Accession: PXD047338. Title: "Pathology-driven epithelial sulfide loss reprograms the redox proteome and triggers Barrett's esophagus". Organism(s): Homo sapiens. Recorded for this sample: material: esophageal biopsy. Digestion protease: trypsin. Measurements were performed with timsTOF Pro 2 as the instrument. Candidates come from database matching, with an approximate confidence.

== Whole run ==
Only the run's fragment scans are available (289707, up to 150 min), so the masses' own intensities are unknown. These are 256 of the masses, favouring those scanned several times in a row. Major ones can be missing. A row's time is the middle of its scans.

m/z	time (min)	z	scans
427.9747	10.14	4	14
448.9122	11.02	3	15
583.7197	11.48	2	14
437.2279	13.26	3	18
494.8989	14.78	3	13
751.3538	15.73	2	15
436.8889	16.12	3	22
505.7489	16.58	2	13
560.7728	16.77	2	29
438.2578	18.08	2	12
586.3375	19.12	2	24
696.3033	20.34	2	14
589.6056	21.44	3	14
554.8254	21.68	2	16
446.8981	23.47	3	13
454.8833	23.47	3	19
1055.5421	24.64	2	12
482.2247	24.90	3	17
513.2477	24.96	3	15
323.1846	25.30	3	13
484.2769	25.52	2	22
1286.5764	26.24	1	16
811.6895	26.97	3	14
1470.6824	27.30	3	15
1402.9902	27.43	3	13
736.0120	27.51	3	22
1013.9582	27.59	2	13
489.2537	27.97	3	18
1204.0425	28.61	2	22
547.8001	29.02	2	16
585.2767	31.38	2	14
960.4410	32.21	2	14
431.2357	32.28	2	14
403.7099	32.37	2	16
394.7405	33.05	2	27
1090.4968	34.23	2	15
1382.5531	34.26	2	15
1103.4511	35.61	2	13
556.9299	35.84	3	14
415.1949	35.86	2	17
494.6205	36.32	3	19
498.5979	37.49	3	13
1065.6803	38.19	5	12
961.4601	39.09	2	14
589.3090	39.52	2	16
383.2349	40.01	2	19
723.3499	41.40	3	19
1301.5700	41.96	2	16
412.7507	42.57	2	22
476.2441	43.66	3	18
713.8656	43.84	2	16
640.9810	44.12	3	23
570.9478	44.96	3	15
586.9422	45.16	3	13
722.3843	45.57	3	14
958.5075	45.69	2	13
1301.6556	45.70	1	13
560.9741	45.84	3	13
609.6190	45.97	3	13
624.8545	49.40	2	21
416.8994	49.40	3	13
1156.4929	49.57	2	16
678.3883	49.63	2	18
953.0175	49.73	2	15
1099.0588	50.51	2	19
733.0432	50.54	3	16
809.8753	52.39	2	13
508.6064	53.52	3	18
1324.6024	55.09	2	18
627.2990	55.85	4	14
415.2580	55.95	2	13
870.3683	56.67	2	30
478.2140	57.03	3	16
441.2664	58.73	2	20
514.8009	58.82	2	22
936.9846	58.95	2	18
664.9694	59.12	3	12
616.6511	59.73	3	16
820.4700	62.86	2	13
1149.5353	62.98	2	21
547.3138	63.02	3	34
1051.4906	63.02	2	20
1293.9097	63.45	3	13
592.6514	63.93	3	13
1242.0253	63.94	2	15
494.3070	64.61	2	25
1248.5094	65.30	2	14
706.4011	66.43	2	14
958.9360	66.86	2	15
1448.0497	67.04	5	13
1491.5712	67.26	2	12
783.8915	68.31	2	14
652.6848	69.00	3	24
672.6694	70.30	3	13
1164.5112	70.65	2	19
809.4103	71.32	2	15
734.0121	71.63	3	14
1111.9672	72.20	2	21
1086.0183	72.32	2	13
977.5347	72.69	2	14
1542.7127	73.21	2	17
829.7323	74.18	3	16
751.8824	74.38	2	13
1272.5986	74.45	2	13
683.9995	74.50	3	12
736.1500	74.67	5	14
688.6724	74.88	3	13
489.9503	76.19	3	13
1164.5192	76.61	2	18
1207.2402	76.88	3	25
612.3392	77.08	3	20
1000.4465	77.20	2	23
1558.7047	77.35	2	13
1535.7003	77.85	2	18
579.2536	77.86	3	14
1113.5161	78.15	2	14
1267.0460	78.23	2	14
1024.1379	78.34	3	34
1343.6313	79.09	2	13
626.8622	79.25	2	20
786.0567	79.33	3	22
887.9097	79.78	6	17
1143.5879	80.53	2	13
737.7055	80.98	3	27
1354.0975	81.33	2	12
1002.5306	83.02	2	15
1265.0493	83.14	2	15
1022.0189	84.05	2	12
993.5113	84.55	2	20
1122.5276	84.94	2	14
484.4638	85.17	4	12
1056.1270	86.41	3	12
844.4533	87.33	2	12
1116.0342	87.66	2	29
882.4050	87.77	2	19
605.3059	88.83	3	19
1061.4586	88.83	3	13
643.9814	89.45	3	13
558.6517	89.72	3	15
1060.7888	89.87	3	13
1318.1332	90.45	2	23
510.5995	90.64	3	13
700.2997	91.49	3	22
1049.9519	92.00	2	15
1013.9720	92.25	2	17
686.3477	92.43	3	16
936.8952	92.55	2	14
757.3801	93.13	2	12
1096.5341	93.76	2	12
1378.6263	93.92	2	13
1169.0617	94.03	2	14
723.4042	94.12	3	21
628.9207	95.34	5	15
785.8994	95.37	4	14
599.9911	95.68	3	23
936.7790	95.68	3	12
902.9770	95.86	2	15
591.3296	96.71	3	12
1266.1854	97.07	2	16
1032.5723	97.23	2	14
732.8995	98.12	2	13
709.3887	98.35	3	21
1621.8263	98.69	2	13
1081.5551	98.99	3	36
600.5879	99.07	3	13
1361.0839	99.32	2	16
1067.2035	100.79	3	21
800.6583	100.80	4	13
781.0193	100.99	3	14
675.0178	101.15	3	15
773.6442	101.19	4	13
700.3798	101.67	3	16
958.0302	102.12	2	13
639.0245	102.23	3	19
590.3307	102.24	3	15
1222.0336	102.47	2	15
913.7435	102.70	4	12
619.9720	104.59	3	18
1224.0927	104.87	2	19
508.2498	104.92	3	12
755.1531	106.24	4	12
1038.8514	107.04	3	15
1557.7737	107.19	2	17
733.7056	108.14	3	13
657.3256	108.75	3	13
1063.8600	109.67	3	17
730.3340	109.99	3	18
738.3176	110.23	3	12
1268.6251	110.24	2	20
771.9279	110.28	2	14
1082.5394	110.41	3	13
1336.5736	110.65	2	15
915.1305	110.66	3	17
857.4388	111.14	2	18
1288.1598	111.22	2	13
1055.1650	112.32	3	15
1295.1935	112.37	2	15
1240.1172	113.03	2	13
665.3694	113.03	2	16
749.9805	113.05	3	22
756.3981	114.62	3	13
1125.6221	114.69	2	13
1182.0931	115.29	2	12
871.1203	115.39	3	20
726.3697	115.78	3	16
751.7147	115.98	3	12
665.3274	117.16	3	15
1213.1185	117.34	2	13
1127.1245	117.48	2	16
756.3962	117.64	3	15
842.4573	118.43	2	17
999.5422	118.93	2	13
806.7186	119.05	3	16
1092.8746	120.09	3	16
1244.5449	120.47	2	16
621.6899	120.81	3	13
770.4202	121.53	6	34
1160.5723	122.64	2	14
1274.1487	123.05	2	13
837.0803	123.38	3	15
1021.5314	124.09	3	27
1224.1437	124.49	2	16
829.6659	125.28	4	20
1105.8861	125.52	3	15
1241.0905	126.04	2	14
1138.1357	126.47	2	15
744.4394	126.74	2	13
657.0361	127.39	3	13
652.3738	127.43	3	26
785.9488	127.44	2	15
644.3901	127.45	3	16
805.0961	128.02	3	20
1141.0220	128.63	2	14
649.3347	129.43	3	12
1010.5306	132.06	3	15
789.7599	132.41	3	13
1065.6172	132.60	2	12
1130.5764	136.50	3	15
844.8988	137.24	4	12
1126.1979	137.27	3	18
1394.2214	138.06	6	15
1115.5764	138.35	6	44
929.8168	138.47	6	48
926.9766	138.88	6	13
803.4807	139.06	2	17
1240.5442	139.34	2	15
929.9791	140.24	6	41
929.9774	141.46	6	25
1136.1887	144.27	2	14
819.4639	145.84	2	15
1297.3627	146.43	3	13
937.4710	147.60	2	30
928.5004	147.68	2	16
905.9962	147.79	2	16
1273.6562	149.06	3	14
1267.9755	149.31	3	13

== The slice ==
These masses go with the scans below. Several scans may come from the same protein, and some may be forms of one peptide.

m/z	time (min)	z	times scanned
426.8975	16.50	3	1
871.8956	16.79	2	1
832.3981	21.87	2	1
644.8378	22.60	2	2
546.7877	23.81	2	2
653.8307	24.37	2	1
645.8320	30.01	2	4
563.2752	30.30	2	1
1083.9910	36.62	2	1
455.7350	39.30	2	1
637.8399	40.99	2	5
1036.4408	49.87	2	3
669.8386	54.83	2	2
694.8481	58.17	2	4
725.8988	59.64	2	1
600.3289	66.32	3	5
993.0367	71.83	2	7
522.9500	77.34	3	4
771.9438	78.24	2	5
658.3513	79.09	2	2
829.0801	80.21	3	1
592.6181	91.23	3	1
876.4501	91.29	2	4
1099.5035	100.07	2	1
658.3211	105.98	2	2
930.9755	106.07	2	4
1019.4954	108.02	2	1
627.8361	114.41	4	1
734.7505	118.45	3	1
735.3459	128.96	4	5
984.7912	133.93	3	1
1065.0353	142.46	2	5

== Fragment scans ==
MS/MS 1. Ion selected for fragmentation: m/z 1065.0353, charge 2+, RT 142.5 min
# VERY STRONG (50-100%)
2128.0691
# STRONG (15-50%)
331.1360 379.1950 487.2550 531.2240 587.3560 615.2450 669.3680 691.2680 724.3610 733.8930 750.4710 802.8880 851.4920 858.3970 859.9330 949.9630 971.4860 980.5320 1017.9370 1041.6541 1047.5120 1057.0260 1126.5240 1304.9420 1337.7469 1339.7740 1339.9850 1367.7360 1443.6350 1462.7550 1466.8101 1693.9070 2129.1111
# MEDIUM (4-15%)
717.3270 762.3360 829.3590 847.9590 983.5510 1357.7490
Ranked matches: no peptide assigned

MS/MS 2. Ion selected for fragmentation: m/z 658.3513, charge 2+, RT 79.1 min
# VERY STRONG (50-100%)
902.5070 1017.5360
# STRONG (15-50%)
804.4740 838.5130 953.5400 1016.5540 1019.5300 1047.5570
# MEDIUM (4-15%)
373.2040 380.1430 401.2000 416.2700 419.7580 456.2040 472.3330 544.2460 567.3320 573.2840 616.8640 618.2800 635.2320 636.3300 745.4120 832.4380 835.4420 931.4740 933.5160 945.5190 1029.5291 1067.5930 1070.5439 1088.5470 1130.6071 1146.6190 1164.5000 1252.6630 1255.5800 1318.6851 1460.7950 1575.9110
Ranked matches: {"NALDPM[+15.9949]SVLLAR": "90%"}
Source protein: Lysosomal Pro-X carboxypeptidase (PRCP, P42785)
Fragment assignments: 902.5070: y8 | 1017.5360: y9 | 838.5130: y8-CH4SO | 953.5400: y9-CH4SO | 1130.6071: y10 | 472.3330: y4 | 1070.5439: b10

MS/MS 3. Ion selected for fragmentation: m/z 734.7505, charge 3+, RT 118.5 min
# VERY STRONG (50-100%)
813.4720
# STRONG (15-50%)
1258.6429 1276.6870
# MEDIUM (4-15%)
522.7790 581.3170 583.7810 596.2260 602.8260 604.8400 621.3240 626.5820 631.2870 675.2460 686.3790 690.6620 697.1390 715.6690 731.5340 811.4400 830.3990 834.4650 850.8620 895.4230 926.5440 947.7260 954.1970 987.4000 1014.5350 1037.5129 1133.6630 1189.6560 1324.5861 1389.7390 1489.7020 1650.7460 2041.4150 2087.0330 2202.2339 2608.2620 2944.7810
Ranked matches: {"KEKLDSVIEFSIPDSLLIR": "60%"}
Source protein: Adenylate kinase 2, mitochondrial (AK2, P54819), if the peptide is right
Fragment assignments: 813.4720: y7 | 1258.6429: b11-H2O | 1276.6870: b11 | 2202.2339: prec | 1189.6560: b10 | 686.3790: b12-H2O²⁺ | 1389.7390: b12

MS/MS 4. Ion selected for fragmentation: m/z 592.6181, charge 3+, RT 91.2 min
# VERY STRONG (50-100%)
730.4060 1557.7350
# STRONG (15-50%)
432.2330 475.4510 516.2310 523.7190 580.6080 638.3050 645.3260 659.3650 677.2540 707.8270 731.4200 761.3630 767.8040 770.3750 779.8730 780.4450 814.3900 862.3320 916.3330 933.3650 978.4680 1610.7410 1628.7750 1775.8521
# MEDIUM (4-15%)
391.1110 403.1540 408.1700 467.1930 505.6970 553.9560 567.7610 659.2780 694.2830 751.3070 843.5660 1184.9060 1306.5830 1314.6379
Ranked matches: {"FASFEAQGALANIAVDK and an aluminium ion in place of three protons (+23.958 Da), position not fixed by the fragments": "40%"}
Source protein: HLA class II histocompatibility antigen, DR alpha chain (HLA-DRA, P01903), if the peptide is right
Fragment assignments: 730.4060: y7 | 1557.7350: y15 | 933.3650: b9 | 1775.8521: prec | 862.3320: b8 | 677.2540: b6 | 916.3330: b9-NH3 | 770.3750: y15-H2O²⁺ | 659.3650: y6 | 1628.7750: y16

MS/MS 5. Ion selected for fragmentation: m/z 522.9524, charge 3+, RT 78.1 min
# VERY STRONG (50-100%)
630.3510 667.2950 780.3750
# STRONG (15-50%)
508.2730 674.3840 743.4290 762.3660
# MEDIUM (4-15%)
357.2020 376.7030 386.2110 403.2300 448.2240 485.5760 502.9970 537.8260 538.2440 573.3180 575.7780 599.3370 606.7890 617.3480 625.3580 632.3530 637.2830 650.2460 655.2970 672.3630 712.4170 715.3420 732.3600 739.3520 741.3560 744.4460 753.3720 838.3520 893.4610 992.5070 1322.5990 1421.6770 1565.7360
Ranked matches: {"KQSLGELIGTLNAAK + an aluminium ion in place of three protons (+23.958 Da) (site open)": "40%"}
Source protein: Triosephosphate isomerase (TPI1, P60174), if the peptide is right
Fragment assignments: 780.3750: b7 | 667.2950: b6 | 674.3840: y7 | 762.3660: b7-H2O | 893.4610: b8 | 386.2110: y4-NH3 | 599.3370: y6-H2O | 617.3480: y6 | 403.2300: y4

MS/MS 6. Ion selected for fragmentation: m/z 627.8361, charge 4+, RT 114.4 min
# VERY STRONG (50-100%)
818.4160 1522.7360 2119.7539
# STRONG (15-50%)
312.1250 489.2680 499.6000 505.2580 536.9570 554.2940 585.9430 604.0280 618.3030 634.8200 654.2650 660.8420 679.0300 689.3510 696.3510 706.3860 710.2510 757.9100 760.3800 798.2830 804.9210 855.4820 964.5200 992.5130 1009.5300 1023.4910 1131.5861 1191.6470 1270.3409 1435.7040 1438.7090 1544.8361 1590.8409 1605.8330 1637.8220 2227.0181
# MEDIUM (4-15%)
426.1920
Ranked matches: {"DRVLEELHKAEDSLLAAEEAAAK": "90%"}
Source protein: Isoform 6 of Tropomyosin alpha-1 chain (TPM1, P09493-6)
Fragment assignments: 1522.7360: b13 | 818.4160: b14²⁺ | 760.3800: y8 | 618.3030: y6 | 1435.7040: b12 | 689.3510: y7 | 489.2680: y5 | 1191.6470: b10 | 992.5130: b8 | 964.5200: a8 | 660.8420: b11²⁺

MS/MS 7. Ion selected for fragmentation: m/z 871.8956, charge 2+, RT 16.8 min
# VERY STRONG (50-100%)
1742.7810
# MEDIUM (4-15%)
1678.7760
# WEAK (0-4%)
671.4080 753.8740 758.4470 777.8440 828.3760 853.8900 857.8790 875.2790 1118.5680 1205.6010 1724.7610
Ranked matches: {"STSM[+15.9949]DSGSSESPASLKR": "90%"}
Source protein: Intersectin-1 (ITSN1, Q15811)
Fragment assignments: 758.4470: y7 | 777.8440: y15²⁺ | 671.4080: y6 | 1205.6010: y12 | 828.3760: y16²⁺ | 1118.5680: y11

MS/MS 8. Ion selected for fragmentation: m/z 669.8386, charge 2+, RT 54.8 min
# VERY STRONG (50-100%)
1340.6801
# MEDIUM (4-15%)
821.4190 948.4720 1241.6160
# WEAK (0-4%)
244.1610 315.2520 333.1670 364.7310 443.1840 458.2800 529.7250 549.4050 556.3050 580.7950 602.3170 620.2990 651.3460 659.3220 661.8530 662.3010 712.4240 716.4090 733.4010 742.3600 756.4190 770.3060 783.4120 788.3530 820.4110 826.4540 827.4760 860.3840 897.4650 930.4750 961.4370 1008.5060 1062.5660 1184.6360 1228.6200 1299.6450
Ranked matches: {"NYIQSLTQM[+15.9949]PK": "90%"}
Source protein: Mitogen-activated protein kinase 14 (MAPK14, Q16539)
Fragment assignments: 948.4720: b8 | 756.4190: y7-CH4SO | 244.1610: y2 | 820.4110: b7 | 930.4750: b8-H2O | 620.2990: y5 | 556.3050: y5-CH4SO | 733.4010: y6

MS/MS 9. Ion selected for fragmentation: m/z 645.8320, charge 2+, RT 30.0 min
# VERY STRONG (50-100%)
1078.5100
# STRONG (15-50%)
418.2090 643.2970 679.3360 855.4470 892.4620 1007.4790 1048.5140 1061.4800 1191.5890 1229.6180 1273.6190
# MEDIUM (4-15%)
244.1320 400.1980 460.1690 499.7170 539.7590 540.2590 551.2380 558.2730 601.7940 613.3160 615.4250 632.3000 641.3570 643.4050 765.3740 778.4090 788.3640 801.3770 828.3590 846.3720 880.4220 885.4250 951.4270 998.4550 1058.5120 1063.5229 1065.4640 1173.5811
Ranked matches: {"VIADNVKDW[+15.9949]SK": "70%"}
Source protein: Triosephosphate isomerase (TPI1, P60174), if the peptide is right
Fragment assignments: 1078.5100: y9 | 1191.5890: y10 | 679.3360: y5 | 892.4620: y7 | 1007.4790: y8 | 855.4470: b8 | 1061.4800: y9-NH3 | 418.2090: y3-H2O | 778.4090: y6 | 551.2380: y4 | 1173.5811: y10-H2O | 539.7590: y9²⁺

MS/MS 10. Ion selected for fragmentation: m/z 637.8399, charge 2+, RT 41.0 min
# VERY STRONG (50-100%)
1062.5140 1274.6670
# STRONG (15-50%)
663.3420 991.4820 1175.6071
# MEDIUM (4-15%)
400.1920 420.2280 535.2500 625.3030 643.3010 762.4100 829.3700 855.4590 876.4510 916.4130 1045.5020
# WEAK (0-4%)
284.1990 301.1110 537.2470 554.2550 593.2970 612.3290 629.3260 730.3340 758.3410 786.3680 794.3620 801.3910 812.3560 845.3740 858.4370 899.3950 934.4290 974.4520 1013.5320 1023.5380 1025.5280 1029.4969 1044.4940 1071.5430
Ranked matches: {"VIADNVKDWSK": "99%"}
Source protein: Triosephosphate isomerase (TPI1, P60174)
Fragment assignments: 1062.5140: y9 | 1274.6670: prec | 1175.6071: y10 | 991.4820: y8 | 663.3420: y5 | 876.4510: y7 | 535.2500: y4 | 762.4100: y6 | 1045.5020: y9-NH3 | 855.4590: b8 | 420.2280: y3 | 1044.4940: y9-H2O | 974.4520: y8-NH3 | 858.4370: y7-H2O | 629.3260: prec-NH3²⁺ | 612.3290: b6 | 301.1110: int(ADN) | 284.1990: b3 | 1023.5380: b9-H2O

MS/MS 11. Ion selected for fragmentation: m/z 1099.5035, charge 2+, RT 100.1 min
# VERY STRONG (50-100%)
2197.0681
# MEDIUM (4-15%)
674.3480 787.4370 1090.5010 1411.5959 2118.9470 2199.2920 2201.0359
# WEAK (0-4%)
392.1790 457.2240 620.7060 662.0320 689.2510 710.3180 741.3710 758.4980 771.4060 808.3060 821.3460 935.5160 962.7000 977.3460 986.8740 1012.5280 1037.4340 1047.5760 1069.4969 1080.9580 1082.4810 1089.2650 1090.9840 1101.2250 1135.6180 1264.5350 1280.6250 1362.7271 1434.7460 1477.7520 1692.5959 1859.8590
Ranked matches: {"SQDQM[+15.9949]TEDLSLFLGNNTIR": "90%"}
Source protein: Zinc finger CCCH domain-containing protein 14 (ZC3H14, Q6PJT7)
Fragment assignments: 1090.5010: prec-H2O²⁺ | 674.3480: y6 | 787.4370: y7 | 1411.5959: b12 | 1362.7271: y12 | 1047.5760: y9 | 1090.9840: prec-NH3²⁺ | 1264.5350: b11 | 689.2510: b6-H2O

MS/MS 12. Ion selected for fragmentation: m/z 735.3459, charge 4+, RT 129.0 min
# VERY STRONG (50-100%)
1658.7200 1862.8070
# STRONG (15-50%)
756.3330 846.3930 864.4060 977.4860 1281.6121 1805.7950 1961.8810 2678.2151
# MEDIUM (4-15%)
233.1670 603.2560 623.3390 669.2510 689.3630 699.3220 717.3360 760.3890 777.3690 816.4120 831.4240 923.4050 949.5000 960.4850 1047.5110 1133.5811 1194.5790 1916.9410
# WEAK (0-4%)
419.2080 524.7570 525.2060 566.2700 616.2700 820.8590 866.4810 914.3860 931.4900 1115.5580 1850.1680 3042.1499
Ranked matches: {"FISDKDASIVGFFDDSFSEAHSEFLK": "99%"}
Source protein: Protein disulfide-isomerase A3 (PDIA3, P30101)
Fragment assignments: 1862.8070: y16 | 1658.7200: y14 | 864.4060: b8 | 756.3330: y13²⁺ | 1805.7950: y15 | 977.4860: b9 | 1961.8810: y17 | 846.3930: b8-H2O | 1281.6121: y11 | 2678.2151: y24 | 1047.5110: y9 | 1133.5811: b11 | 960.4850: y8 | 760.3890: y6 | 623.3390: y5 | 949.5000: a9 | 831.4240: y7 | 1194.5790: y10 | 923.4050: y16-NH3²⁺ | 233.1670: a2 | 777.3690: b7 | 820.8590: y14-H2O²⁺ | 1115.5580: b11-H2O

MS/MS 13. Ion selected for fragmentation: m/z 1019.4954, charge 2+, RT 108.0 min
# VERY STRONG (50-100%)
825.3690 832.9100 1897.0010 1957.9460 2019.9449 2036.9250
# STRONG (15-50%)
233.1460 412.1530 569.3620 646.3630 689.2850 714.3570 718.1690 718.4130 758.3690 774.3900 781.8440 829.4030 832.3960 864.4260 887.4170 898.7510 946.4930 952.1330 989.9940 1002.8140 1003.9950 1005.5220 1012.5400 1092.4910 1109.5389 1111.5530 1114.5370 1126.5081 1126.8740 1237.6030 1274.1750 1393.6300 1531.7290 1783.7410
Ranked matches: no confident match

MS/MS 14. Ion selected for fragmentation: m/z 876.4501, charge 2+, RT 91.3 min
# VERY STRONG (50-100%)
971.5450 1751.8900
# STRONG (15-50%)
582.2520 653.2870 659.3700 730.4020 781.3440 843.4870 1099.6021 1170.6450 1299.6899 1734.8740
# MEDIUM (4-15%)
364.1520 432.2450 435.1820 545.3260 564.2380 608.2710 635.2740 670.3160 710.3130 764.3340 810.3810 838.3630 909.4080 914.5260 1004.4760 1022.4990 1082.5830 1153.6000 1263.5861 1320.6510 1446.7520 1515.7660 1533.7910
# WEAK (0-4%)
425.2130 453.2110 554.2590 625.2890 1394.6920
Ranked matches: {"FASFEAQGALANIAVDK": "99%"}
Source protein: HLA class II histocompatibility antigen, DR alpha chain (HLA-DRA, P01903)
Fragment assignments: 1751.8900: prec | 971.5450: y10 | 1099.6021: y11 | 1170.6450: y12 | 843.4870: y8 | 730.4020: y7 | 653.2870: b6 | 1299.6899: y13 | 659.3700: y6 | 582.2520: b5 | 781.3440: b7 | 1533.7910: y15 | 909.4080: b9 | 914.5260: y9 | 1022.4990: b10 | 1446.7520: y14 | 635.2740: b6-H2O | 432.2450: y4 | 838.3630: b8 | 435.1820: int(ASFE) | 564.2380: b5-H2O | 1082.5830: y11-NH3 | 764.3340: b7-NH3 | 545.3260: y5 | 1515.7660: y15-H2O | 1320.6510: b13 | 1153.6000: y12-NH3 | 1004.4760: b10-H2O | 453.2110: b4 | 554.2590: a5 | 425.2130: a4

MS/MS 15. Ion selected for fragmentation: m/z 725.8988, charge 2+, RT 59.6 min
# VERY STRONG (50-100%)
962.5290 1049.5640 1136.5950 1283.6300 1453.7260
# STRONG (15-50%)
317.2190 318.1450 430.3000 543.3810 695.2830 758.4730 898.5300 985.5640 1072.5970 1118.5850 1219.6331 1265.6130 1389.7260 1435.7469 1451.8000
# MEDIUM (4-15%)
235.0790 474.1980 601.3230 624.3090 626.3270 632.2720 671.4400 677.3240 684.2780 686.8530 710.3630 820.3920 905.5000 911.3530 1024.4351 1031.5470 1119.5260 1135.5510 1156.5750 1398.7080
Ranked matches: unidentified

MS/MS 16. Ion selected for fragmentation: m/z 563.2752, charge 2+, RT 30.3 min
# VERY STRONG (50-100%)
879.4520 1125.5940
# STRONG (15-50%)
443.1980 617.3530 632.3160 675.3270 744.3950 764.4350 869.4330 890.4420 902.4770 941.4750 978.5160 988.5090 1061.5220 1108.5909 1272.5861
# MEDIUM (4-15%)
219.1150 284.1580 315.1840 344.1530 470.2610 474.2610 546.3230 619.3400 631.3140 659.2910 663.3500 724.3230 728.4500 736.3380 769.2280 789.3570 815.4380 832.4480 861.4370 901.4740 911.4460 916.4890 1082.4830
Ranked matches: {"M[+15.9949]VDFAGVKDK": "90%"}
Source protein: Catechol O-methyltransferase (COMT, P21964)
Fragment assignments: 879.4520: y8 | 978.5160: y9 | 764.4350: y7 | 617.3530: y6 | 861.4370: y8-H2O | 736.3380: b7 | 546.3230: y5 | 219.1150: a2

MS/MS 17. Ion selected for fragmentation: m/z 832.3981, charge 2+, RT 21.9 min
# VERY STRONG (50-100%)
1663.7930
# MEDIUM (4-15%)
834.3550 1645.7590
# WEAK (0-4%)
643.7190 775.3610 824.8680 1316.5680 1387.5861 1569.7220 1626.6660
Ranked matches: no peptide assigned

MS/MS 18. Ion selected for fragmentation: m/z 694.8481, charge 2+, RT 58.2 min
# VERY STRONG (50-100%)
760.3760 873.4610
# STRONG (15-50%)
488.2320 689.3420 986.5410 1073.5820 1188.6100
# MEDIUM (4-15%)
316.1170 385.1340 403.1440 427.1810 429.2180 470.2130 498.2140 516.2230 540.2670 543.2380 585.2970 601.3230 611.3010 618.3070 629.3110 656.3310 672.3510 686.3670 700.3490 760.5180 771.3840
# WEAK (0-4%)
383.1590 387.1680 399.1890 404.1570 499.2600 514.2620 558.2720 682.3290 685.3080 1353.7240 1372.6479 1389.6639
Relative to scan 6, this peptide measures about 1119.63 Da lighter. The peaks in common include scan 6's y6, y7 and y8.
Ranked matches: {"AEDSLLAAEEAAAK": "99%"}
Source protein: Isoform 6 of Tropomyosin alpha-1 chain (TPM1, P09493-6)
Fragment assignments: 873.4610: y9 | 760.3760: y8 | 689.3420: y7 | 986.5410: y10 | 1073.5820: y11 | 1188.6100: y12 | 488.2320: a5 | 618.3070: y6 | 516.2230: b5 | 316.1170: b3 | 629.3110: b6 | 403.1440: b4 | 498.2140: b5-H2O | 700.3490: b7 | 611.3010: b6-H2O | 385.1340: b4-H2O | 771.3840: b8 | 672.3510: a7 | 682.3290: b7-H2O

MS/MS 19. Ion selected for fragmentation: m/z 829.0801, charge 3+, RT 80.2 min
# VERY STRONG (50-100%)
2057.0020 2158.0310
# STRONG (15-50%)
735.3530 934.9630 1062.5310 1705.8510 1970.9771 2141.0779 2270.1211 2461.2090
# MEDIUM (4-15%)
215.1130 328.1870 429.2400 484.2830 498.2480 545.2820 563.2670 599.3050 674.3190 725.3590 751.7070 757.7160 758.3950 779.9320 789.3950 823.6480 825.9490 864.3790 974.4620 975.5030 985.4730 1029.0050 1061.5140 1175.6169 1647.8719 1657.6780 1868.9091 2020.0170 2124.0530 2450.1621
Ranked matches: {"DVLTSTYGATAETLSTSTTTHVTK": "90%"}
Source protein: Band 4.1-like protein 1 (EPB41L1, Q9H4G0)
Fragment assignments: 2158.0310: y21 | 2057.0020: y20 | 934.9630: y18²⁺ | 1705.8510: y17 | 1062.5310: y10 | 1868.9091: y18 | 1029.0050: y20²⁺ | 1175.6169: y11 | 328.1870: b3 | 757.7160: y22³⁺ | 599.3050: b6-H2O | 484.2830: y4 | 975.5030: y9 | 789.3950: y15²⁺ | 429.2400: b4 | 985.4730: y19²⁺ | 498.2480: b5-H2O

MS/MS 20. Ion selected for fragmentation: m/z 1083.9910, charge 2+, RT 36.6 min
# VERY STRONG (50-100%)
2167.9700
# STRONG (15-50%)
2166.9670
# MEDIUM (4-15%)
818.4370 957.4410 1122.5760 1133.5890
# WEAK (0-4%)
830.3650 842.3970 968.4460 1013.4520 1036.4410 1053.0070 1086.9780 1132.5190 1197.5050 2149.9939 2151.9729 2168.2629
Ranked matches: {"VEKEEAGGGISEEEAAQYDR": "60%"}
Source protein: SUMO-activating enzyme subunit 1 (SAE1, Q9UBE0), if the peptide is right
Fragment assignments: 2166.9670: prec | 1197.5050: y10

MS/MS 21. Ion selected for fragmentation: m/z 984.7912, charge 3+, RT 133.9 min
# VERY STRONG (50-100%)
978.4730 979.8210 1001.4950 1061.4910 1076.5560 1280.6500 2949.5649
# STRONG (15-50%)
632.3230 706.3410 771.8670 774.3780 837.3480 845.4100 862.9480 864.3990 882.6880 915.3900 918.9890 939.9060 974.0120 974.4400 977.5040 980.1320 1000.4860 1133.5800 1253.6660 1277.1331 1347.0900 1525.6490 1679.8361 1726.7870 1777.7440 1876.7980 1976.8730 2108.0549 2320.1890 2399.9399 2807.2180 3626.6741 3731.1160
Ranked matches: {"FISDKDASIVGFFDDSFSE[+14.0157]AHSEFLK": "15%", "FISDKDASIVGFFDDSFSEAHSE[+14.0157]FLK": "10%", "FISDKDASIVGFFDD[+14.0157]SFSEAHSEFLK": "5%"}
The site of the modification is ambiguous.
Source protein: Protein disulfide-isomerase A3 (PDIA3, P30101), if the peptide is right
Fragment assignments (top candidate): 1061.4910: b19²⁺ | 1280.6500: b12 | 1076.5560: b10 | 1133.5800: b11 | 1347.0900: b24²⁺ | 1726.7870: b16-H2O | 864.3990: b8 | 632.3230: b12-NH3²⁺ | 771.8670: b14²⁺ | 977.5040: b9 | 706.3410: b6

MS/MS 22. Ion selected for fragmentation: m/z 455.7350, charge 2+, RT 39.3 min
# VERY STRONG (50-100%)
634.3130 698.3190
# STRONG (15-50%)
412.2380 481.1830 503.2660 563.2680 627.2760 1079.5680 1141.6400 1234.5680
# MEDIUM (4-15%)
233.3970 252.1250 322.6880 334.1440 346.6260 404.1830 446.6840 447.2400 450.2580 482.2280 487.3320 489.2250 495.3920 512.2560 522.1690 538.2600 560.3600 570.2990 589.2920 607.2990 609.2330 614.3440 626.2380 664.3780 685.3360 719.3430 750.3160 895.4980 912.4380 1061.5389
Ranked matches: {"LVADFM[+15.9949]AK": "70%"}
Source protein: All-trans-retinol dehydrogenase [NAD(+)] ADH1B (ADH1B, P00325) (or a close relative), if the peptide is right
Fragment assignments: 698.3190: y6 | 627.2760: y5 | 512.2560: y4

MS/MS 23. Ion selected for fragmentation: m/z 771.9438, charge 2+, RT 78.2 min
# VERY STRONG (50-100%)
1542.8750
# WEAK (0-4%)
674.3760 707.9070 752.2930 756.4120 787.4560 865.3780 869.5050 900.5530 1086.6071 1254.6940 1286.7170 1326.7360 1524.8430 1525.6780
Ranked matches: {"KQSLGELIGTLNAAK": "90%"}
Source protein: Triosephosphate isomerase (TPI1, P60174)
Fragment assignments: 1542.8750: prec | 1086.6071: y11 | 674.3760: y7 | 787.4560: y8 | 1286.7170: y13 | 869.5050: b8 | 756.4120: b7 | 900.5530: y9 | 1254.6940: b12 | 707.9070: y14²⁺

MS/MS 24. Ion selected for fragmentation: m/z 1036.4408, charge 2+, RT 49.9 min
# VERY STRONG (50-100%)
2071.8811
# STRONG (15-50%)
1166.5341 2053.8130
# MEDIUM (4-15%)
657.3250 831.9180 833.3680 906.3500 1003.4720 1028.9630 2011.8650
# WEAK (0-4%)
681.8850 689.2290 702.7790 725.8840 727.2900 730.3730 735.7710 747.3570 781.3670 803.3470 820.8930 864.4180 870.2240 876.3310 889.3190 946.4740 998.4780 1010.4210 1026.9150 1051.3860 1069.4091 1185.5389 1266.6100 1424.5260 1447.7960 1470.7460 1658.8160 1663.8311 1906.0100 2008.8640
Ranked matches: {"M[+15.9949]ATDEENVYGLEENAQSR": "60%"}
Source protein: GTPase IMAP family member 1 (GIMAP1, Q8WWP7), if the peptide is right
Fragment assignments: 2071.8811: prec | 1166.5341: y10 | 906.3500: b8 | 1003.4720: y9 | 833.3680: y7 | 1069.4091: b9 | 889.3190: b8-NH3 | 1051.3860: b9-H2O

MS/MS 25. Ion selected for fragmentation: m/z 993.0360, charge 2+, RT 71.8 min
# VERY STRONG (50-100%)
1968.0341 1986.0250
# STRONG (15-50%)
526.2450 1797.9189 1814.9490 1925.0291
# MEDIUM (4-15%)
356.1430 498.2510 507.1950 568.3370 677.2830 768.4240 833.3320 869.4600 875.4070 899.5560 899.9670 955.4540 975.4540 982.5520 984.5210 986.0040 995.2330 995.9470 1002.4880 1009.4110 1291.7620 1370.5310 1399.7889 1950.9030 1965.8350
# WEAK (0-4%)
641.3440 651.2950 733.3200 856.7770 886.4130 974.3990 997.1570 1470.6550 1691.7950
Ranked matches: no peptide assigned

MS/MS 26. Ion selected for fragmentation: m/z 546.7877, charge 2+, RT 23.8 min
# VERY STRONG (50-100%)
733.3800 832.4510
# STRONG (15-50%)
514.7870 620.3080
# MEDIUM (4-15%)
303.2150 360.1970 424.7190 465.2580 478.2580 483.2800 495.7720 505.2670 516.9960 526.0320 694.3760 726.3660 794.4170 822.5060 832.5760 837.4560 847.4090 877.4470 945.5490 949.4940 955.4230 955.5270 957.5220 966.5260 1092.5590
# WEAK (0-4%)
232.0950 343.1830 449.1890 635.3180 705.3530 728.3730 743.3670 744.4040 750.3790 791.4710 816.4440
Ranked matches: {"M[+15.9949]LVLDSDKR": "99%"}
Source protein: Mitogen-activated protein kinase 14 (MAPK14, Q16539)
Fragment assignments: 733.3800: y6 | 832.4510: y7 | 620.3080: y5 | 945.5490: y8 | 303.2150: y2 | 360.1970: b3 | 505.2670: y4 | 726.3660: b7-CH4SO

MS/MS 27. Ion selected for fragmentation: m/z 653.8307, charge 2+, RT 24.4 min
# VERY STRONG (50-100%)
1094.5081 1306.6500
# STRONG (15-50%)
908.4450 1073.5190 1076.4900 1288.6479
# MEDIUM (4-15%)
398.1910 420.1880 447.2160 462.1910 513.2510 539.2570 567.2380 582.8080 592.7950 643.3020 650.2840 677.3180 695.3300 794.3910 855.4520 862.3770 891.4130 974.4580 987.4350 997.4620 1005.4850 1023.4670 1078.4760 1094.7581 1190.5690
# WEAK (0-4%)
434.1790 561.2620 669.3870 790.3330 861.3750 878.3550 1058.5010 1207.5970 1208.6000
Compared with scan 10, the neutral mass is about 31.98 Da heavier. The peaks in common include that scan's b8. Moved by the same mass: that scan's y4 to 567.2380, y5 to 695.3300, y6 to 794.3910, y7 to 908.4450, y8 to 1023.4670.
Ranked matches: {"VIADNVKDW[+31.9898]SK": "90%"}
Source protein: Triosephosphate isomerase (TPI1, P60174)
Fragment assignments: 1094.5081: y9 | 1306.6500: prec | 908.4450: y7 | 1073.5190: b9 | 1076.4900: y9-H2O | 695.3300: y5 | 1023.4670: y8 | 794.3910: y6 | 855.4520: b8 | 891.4130: y7-NH3 | 567.2380: y4 | 677.3180: y5-H2O | 1190.5690: y10-NH3 | 1208.6000: y10 isotope | 561.2620: int(VKDW[+31.9898]) | 1207.5970: y10

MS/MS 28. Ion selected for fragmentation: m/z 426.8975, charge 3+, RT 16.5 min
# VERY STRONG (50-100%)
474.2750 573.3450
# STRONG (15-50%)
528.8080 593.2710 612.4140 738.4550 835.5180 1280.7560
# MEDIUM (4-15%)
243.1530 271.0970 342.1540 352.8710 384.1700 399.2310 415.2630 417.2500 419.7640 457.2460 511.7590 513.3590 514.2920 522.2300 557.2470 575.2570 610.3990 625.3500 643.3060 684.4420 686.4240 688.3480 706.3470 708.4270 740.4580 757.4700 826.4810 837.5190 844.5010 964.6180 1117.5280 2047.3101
Ranked matches: {"FVRAVLSEDSR": "75%"}
Source protein: von Willebrand factor A domain-containing protein 2 (VWA2, Q5GFL6), if the peptide is right
Fragment assignments: 474.2750: b4 | 573.3450: b5 | 686.4240: b6 | 706.3470: y6

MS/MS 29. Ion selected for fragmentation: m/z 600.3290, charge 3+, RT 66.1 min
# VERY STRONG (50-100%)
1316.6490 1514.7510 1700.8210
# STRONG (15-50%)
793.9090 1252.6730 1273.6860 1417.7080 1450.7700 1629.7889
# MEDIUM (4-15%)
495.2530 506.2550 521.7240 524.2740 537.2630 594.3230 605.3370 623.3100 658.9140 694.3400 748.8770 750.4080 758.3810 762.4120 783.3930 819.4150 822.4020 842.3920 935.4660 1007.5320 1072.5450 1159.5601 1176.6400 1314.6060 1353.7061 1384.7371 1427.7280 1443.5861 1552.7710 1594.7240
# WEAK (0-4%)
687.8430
Ranked matches: {"LVSPEPPPKGFLVM[+15.9949]GSK": "90%"}
Source protein: Band 4.1-like protein 1 (EPB41L1, Q9H4G0)
Fragment assignments: 1273.6860: y12 | 793.9090: y15²⁺ | 750.4080: y14²⁺ | 537.2630: y5 | 1176.6400: y11 | 1384.7371: y13-H2O | 594.3230: prec-H2O³⁺ | 605.3370: b6-H2O

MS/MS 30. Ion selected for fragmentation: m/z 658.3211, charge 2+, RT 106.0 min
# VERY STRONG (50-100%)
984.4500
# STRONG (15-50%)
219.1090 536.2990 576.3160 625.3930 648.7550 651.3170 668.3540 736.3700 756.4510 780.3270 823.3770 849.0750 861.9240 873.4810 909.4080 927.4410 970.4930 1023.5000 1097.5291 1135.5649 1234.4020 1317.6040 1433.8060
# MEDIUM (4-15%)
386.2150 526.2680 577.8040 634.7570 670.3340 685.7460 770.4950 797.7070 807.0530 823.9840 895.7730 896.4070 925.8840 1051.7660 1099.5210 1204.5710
Ranked matches: not identified

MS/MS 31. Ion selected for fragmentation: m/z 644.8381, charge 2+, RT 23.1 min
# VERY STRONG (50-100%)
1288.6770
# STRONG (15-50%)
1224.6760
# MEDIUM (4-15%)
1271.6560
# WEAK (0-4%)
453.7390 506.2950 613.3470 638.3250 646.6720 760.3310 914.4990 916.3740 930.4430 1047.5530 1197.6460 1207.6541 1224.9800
Ranked matches: {"RAM[+15.9949]GEQAVALAR": "90%"}
Source protein: Propionyl-CoA carboxylase alpha chain, mitochondrial (PCCA, P05165)
Fragment assignments: 1288.6770: prec | 930.4430: b9 | 914.4990: y9 | 760.3310: b7

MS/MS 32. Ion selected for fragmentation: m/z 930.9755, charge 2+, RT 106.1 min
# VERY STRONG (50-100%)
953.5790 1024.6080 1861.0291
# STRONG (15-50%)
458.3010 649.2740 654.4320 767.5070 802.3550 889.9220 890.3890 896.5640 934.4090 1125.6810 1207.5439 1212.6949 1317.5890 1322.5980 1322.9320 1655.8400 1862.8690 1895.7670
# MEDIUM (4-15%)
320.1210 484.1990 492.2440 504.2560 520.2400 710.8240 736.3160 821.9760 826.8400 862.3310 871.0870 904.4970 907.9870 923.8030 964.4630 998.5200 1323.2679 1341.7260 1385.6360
Ranked matches: {"SDFGLESTAGEIPVVAIR": "99%"}
Source protein: Protein disulfide-isomerase A3 (PDIA3, P30101)
Fragment assignments: 953.5790: y9 | 1024.6080: y10 | 654.4320: y6 | 1212.6949: y12 | 649.2740: b6 | 1125.6810: y11 | 767.5070: y7 | 890.3890: b9-H2O | 896.5640: y8 | 1207.5439: b12 | 458.3010: y4 | 492.2440: a5 | 736.3160: b7 | 1385.6360: b14-H2O | 1341.7260: y13 | 520.2400: b5

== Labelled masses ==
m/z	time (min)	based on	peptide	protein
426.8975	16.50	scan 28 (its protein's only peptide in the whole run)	FVRAVLSEDSR (uncertain)	VWA2, if the peptide is right (rests on one peptide)
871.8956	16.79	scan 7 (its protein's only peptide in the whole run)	STSM[+15.9949]DSGSSESPASLKR	ITSN1 (rests on one peptide)
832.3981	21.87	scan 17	unassigned	-
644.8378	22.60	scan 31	RAM[+15.9949]GEQAVALAR	PCCA
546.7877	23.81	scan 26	M[+15.9949]LVLDSDKR	MAPK14
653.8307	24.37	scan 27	VIADNVKDW[+31.9898]SK	TPI1
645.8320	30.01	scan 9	VIADNVKDW[+15.9949]SK (uncertain)	TPI1, if the peptide is right
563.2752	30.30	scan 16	M[+15.9949]VDFAGVKDK	COMT
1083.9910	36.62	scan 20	VEKEEAGGGISEEEAAQYDR (uncertain)	SAE1, if the peptide is right
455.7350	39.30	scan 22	LVADFM[+15.9949]AK (uncertain)	ADH1B (or a close relative), if the peptide is right
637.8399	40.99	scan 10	VIADNVKDWSK	TPI1
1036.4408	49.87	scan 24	M[+15.9949]ATDEENVYGLEENAQSR (uncertain)	GIMAP1, if the peptide is right
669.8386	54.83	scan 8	NYIQSLTQM[+15.9949]PK	MAPK14
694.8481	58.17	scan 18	AEDSLLAAEEAAAK	TPM1
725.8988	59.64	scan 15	unassigned	-
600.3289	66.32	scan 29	LVSPEPPPKGFLVM[+15.9949]GSK	EPB41L1
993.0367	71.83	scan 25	unassigned	-
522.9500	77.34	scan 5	KQSLGELIGTLNAAK with an aluminium ion in place of three protons (+23.958 Da) (unlocalised) (only a guess)	TPI1, if the peptide is right
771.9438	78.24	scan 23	KQSLGELIGTLNAAK	TPI1
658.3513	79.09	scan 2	NALDPM[+15.9949]SVLLAR	PRCP
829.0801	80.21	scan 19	DVLTSTYGATAETLSTSTTTHVTK	EPB41L1
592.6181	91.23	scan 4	FASFEAQGALANIAVDK and an aluminium ion in place of three protons (+23.958 Da), position not fixed by the fragments (only a guess)	HLA-DRA, if the peptide is right
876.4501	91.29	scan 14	FASFEAQGALANIAVDK	HLA-DRA
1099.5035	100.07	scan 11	SQDQM[+15.9949]TEDLSLFLGNNTIR	ZC3H14
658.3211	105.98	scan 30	unassigned	-
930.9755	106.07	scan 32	SDFGLESTAGEIPVVAIR	PDIA3
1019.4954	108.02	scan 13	unassigned	-
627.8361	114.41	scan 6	DRVLEELHKAEDSLLAAEEAAAK	TPM1
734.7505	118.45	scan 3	KEKLDSVIEFSIPDSLLIR (uncertain)	AK2, if the peptide is right
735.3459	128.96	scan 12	FISDKDASIVGFFDDSFSEAHSEFLK	PDIA3
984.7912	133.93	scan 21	FISDKDASIVGFFDDSFSE[+14.0157]AHSEFLK (only a guess)	PDIA3, if the peptide is right
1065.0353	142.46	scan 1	unassigned	-

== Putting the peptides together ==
- Scans 6 and 18: 2 peptides of Isoform 6 of Tropomyosin alpha-1 chain (TPM1, P09493-6). These scans cover residues 58-80 of its 284 residues.
- Scans 8 and 26: 2 peptides of Mitogen-activated protein kinase 14 (MAPK14, Q16539). These scans cover residues 257-267 and 288-296 of its 360 residues.
- Scans 10, 23 and 27: 2 peptides of Triosephosphate isomerase (TPI1, P60174). These scans cover residues 19-33 and 150-160 of its 249 residues. Scans 5 and 9 may belong here too.
- Scans 12 and 32: 2 peptides of Protein disulfide-isomerase A3 (PDIA3, P30101). These scans cover residues 148-173 and 312-329 of its 505 residues. Scan 21 may belong here too.
- Scans 19 and 29: 2 peptides of Band 4.1-like protein 1 (EPB41L1, Q9H4G0). These scans cover residues 376-392 and 790-813 of its 881 residues.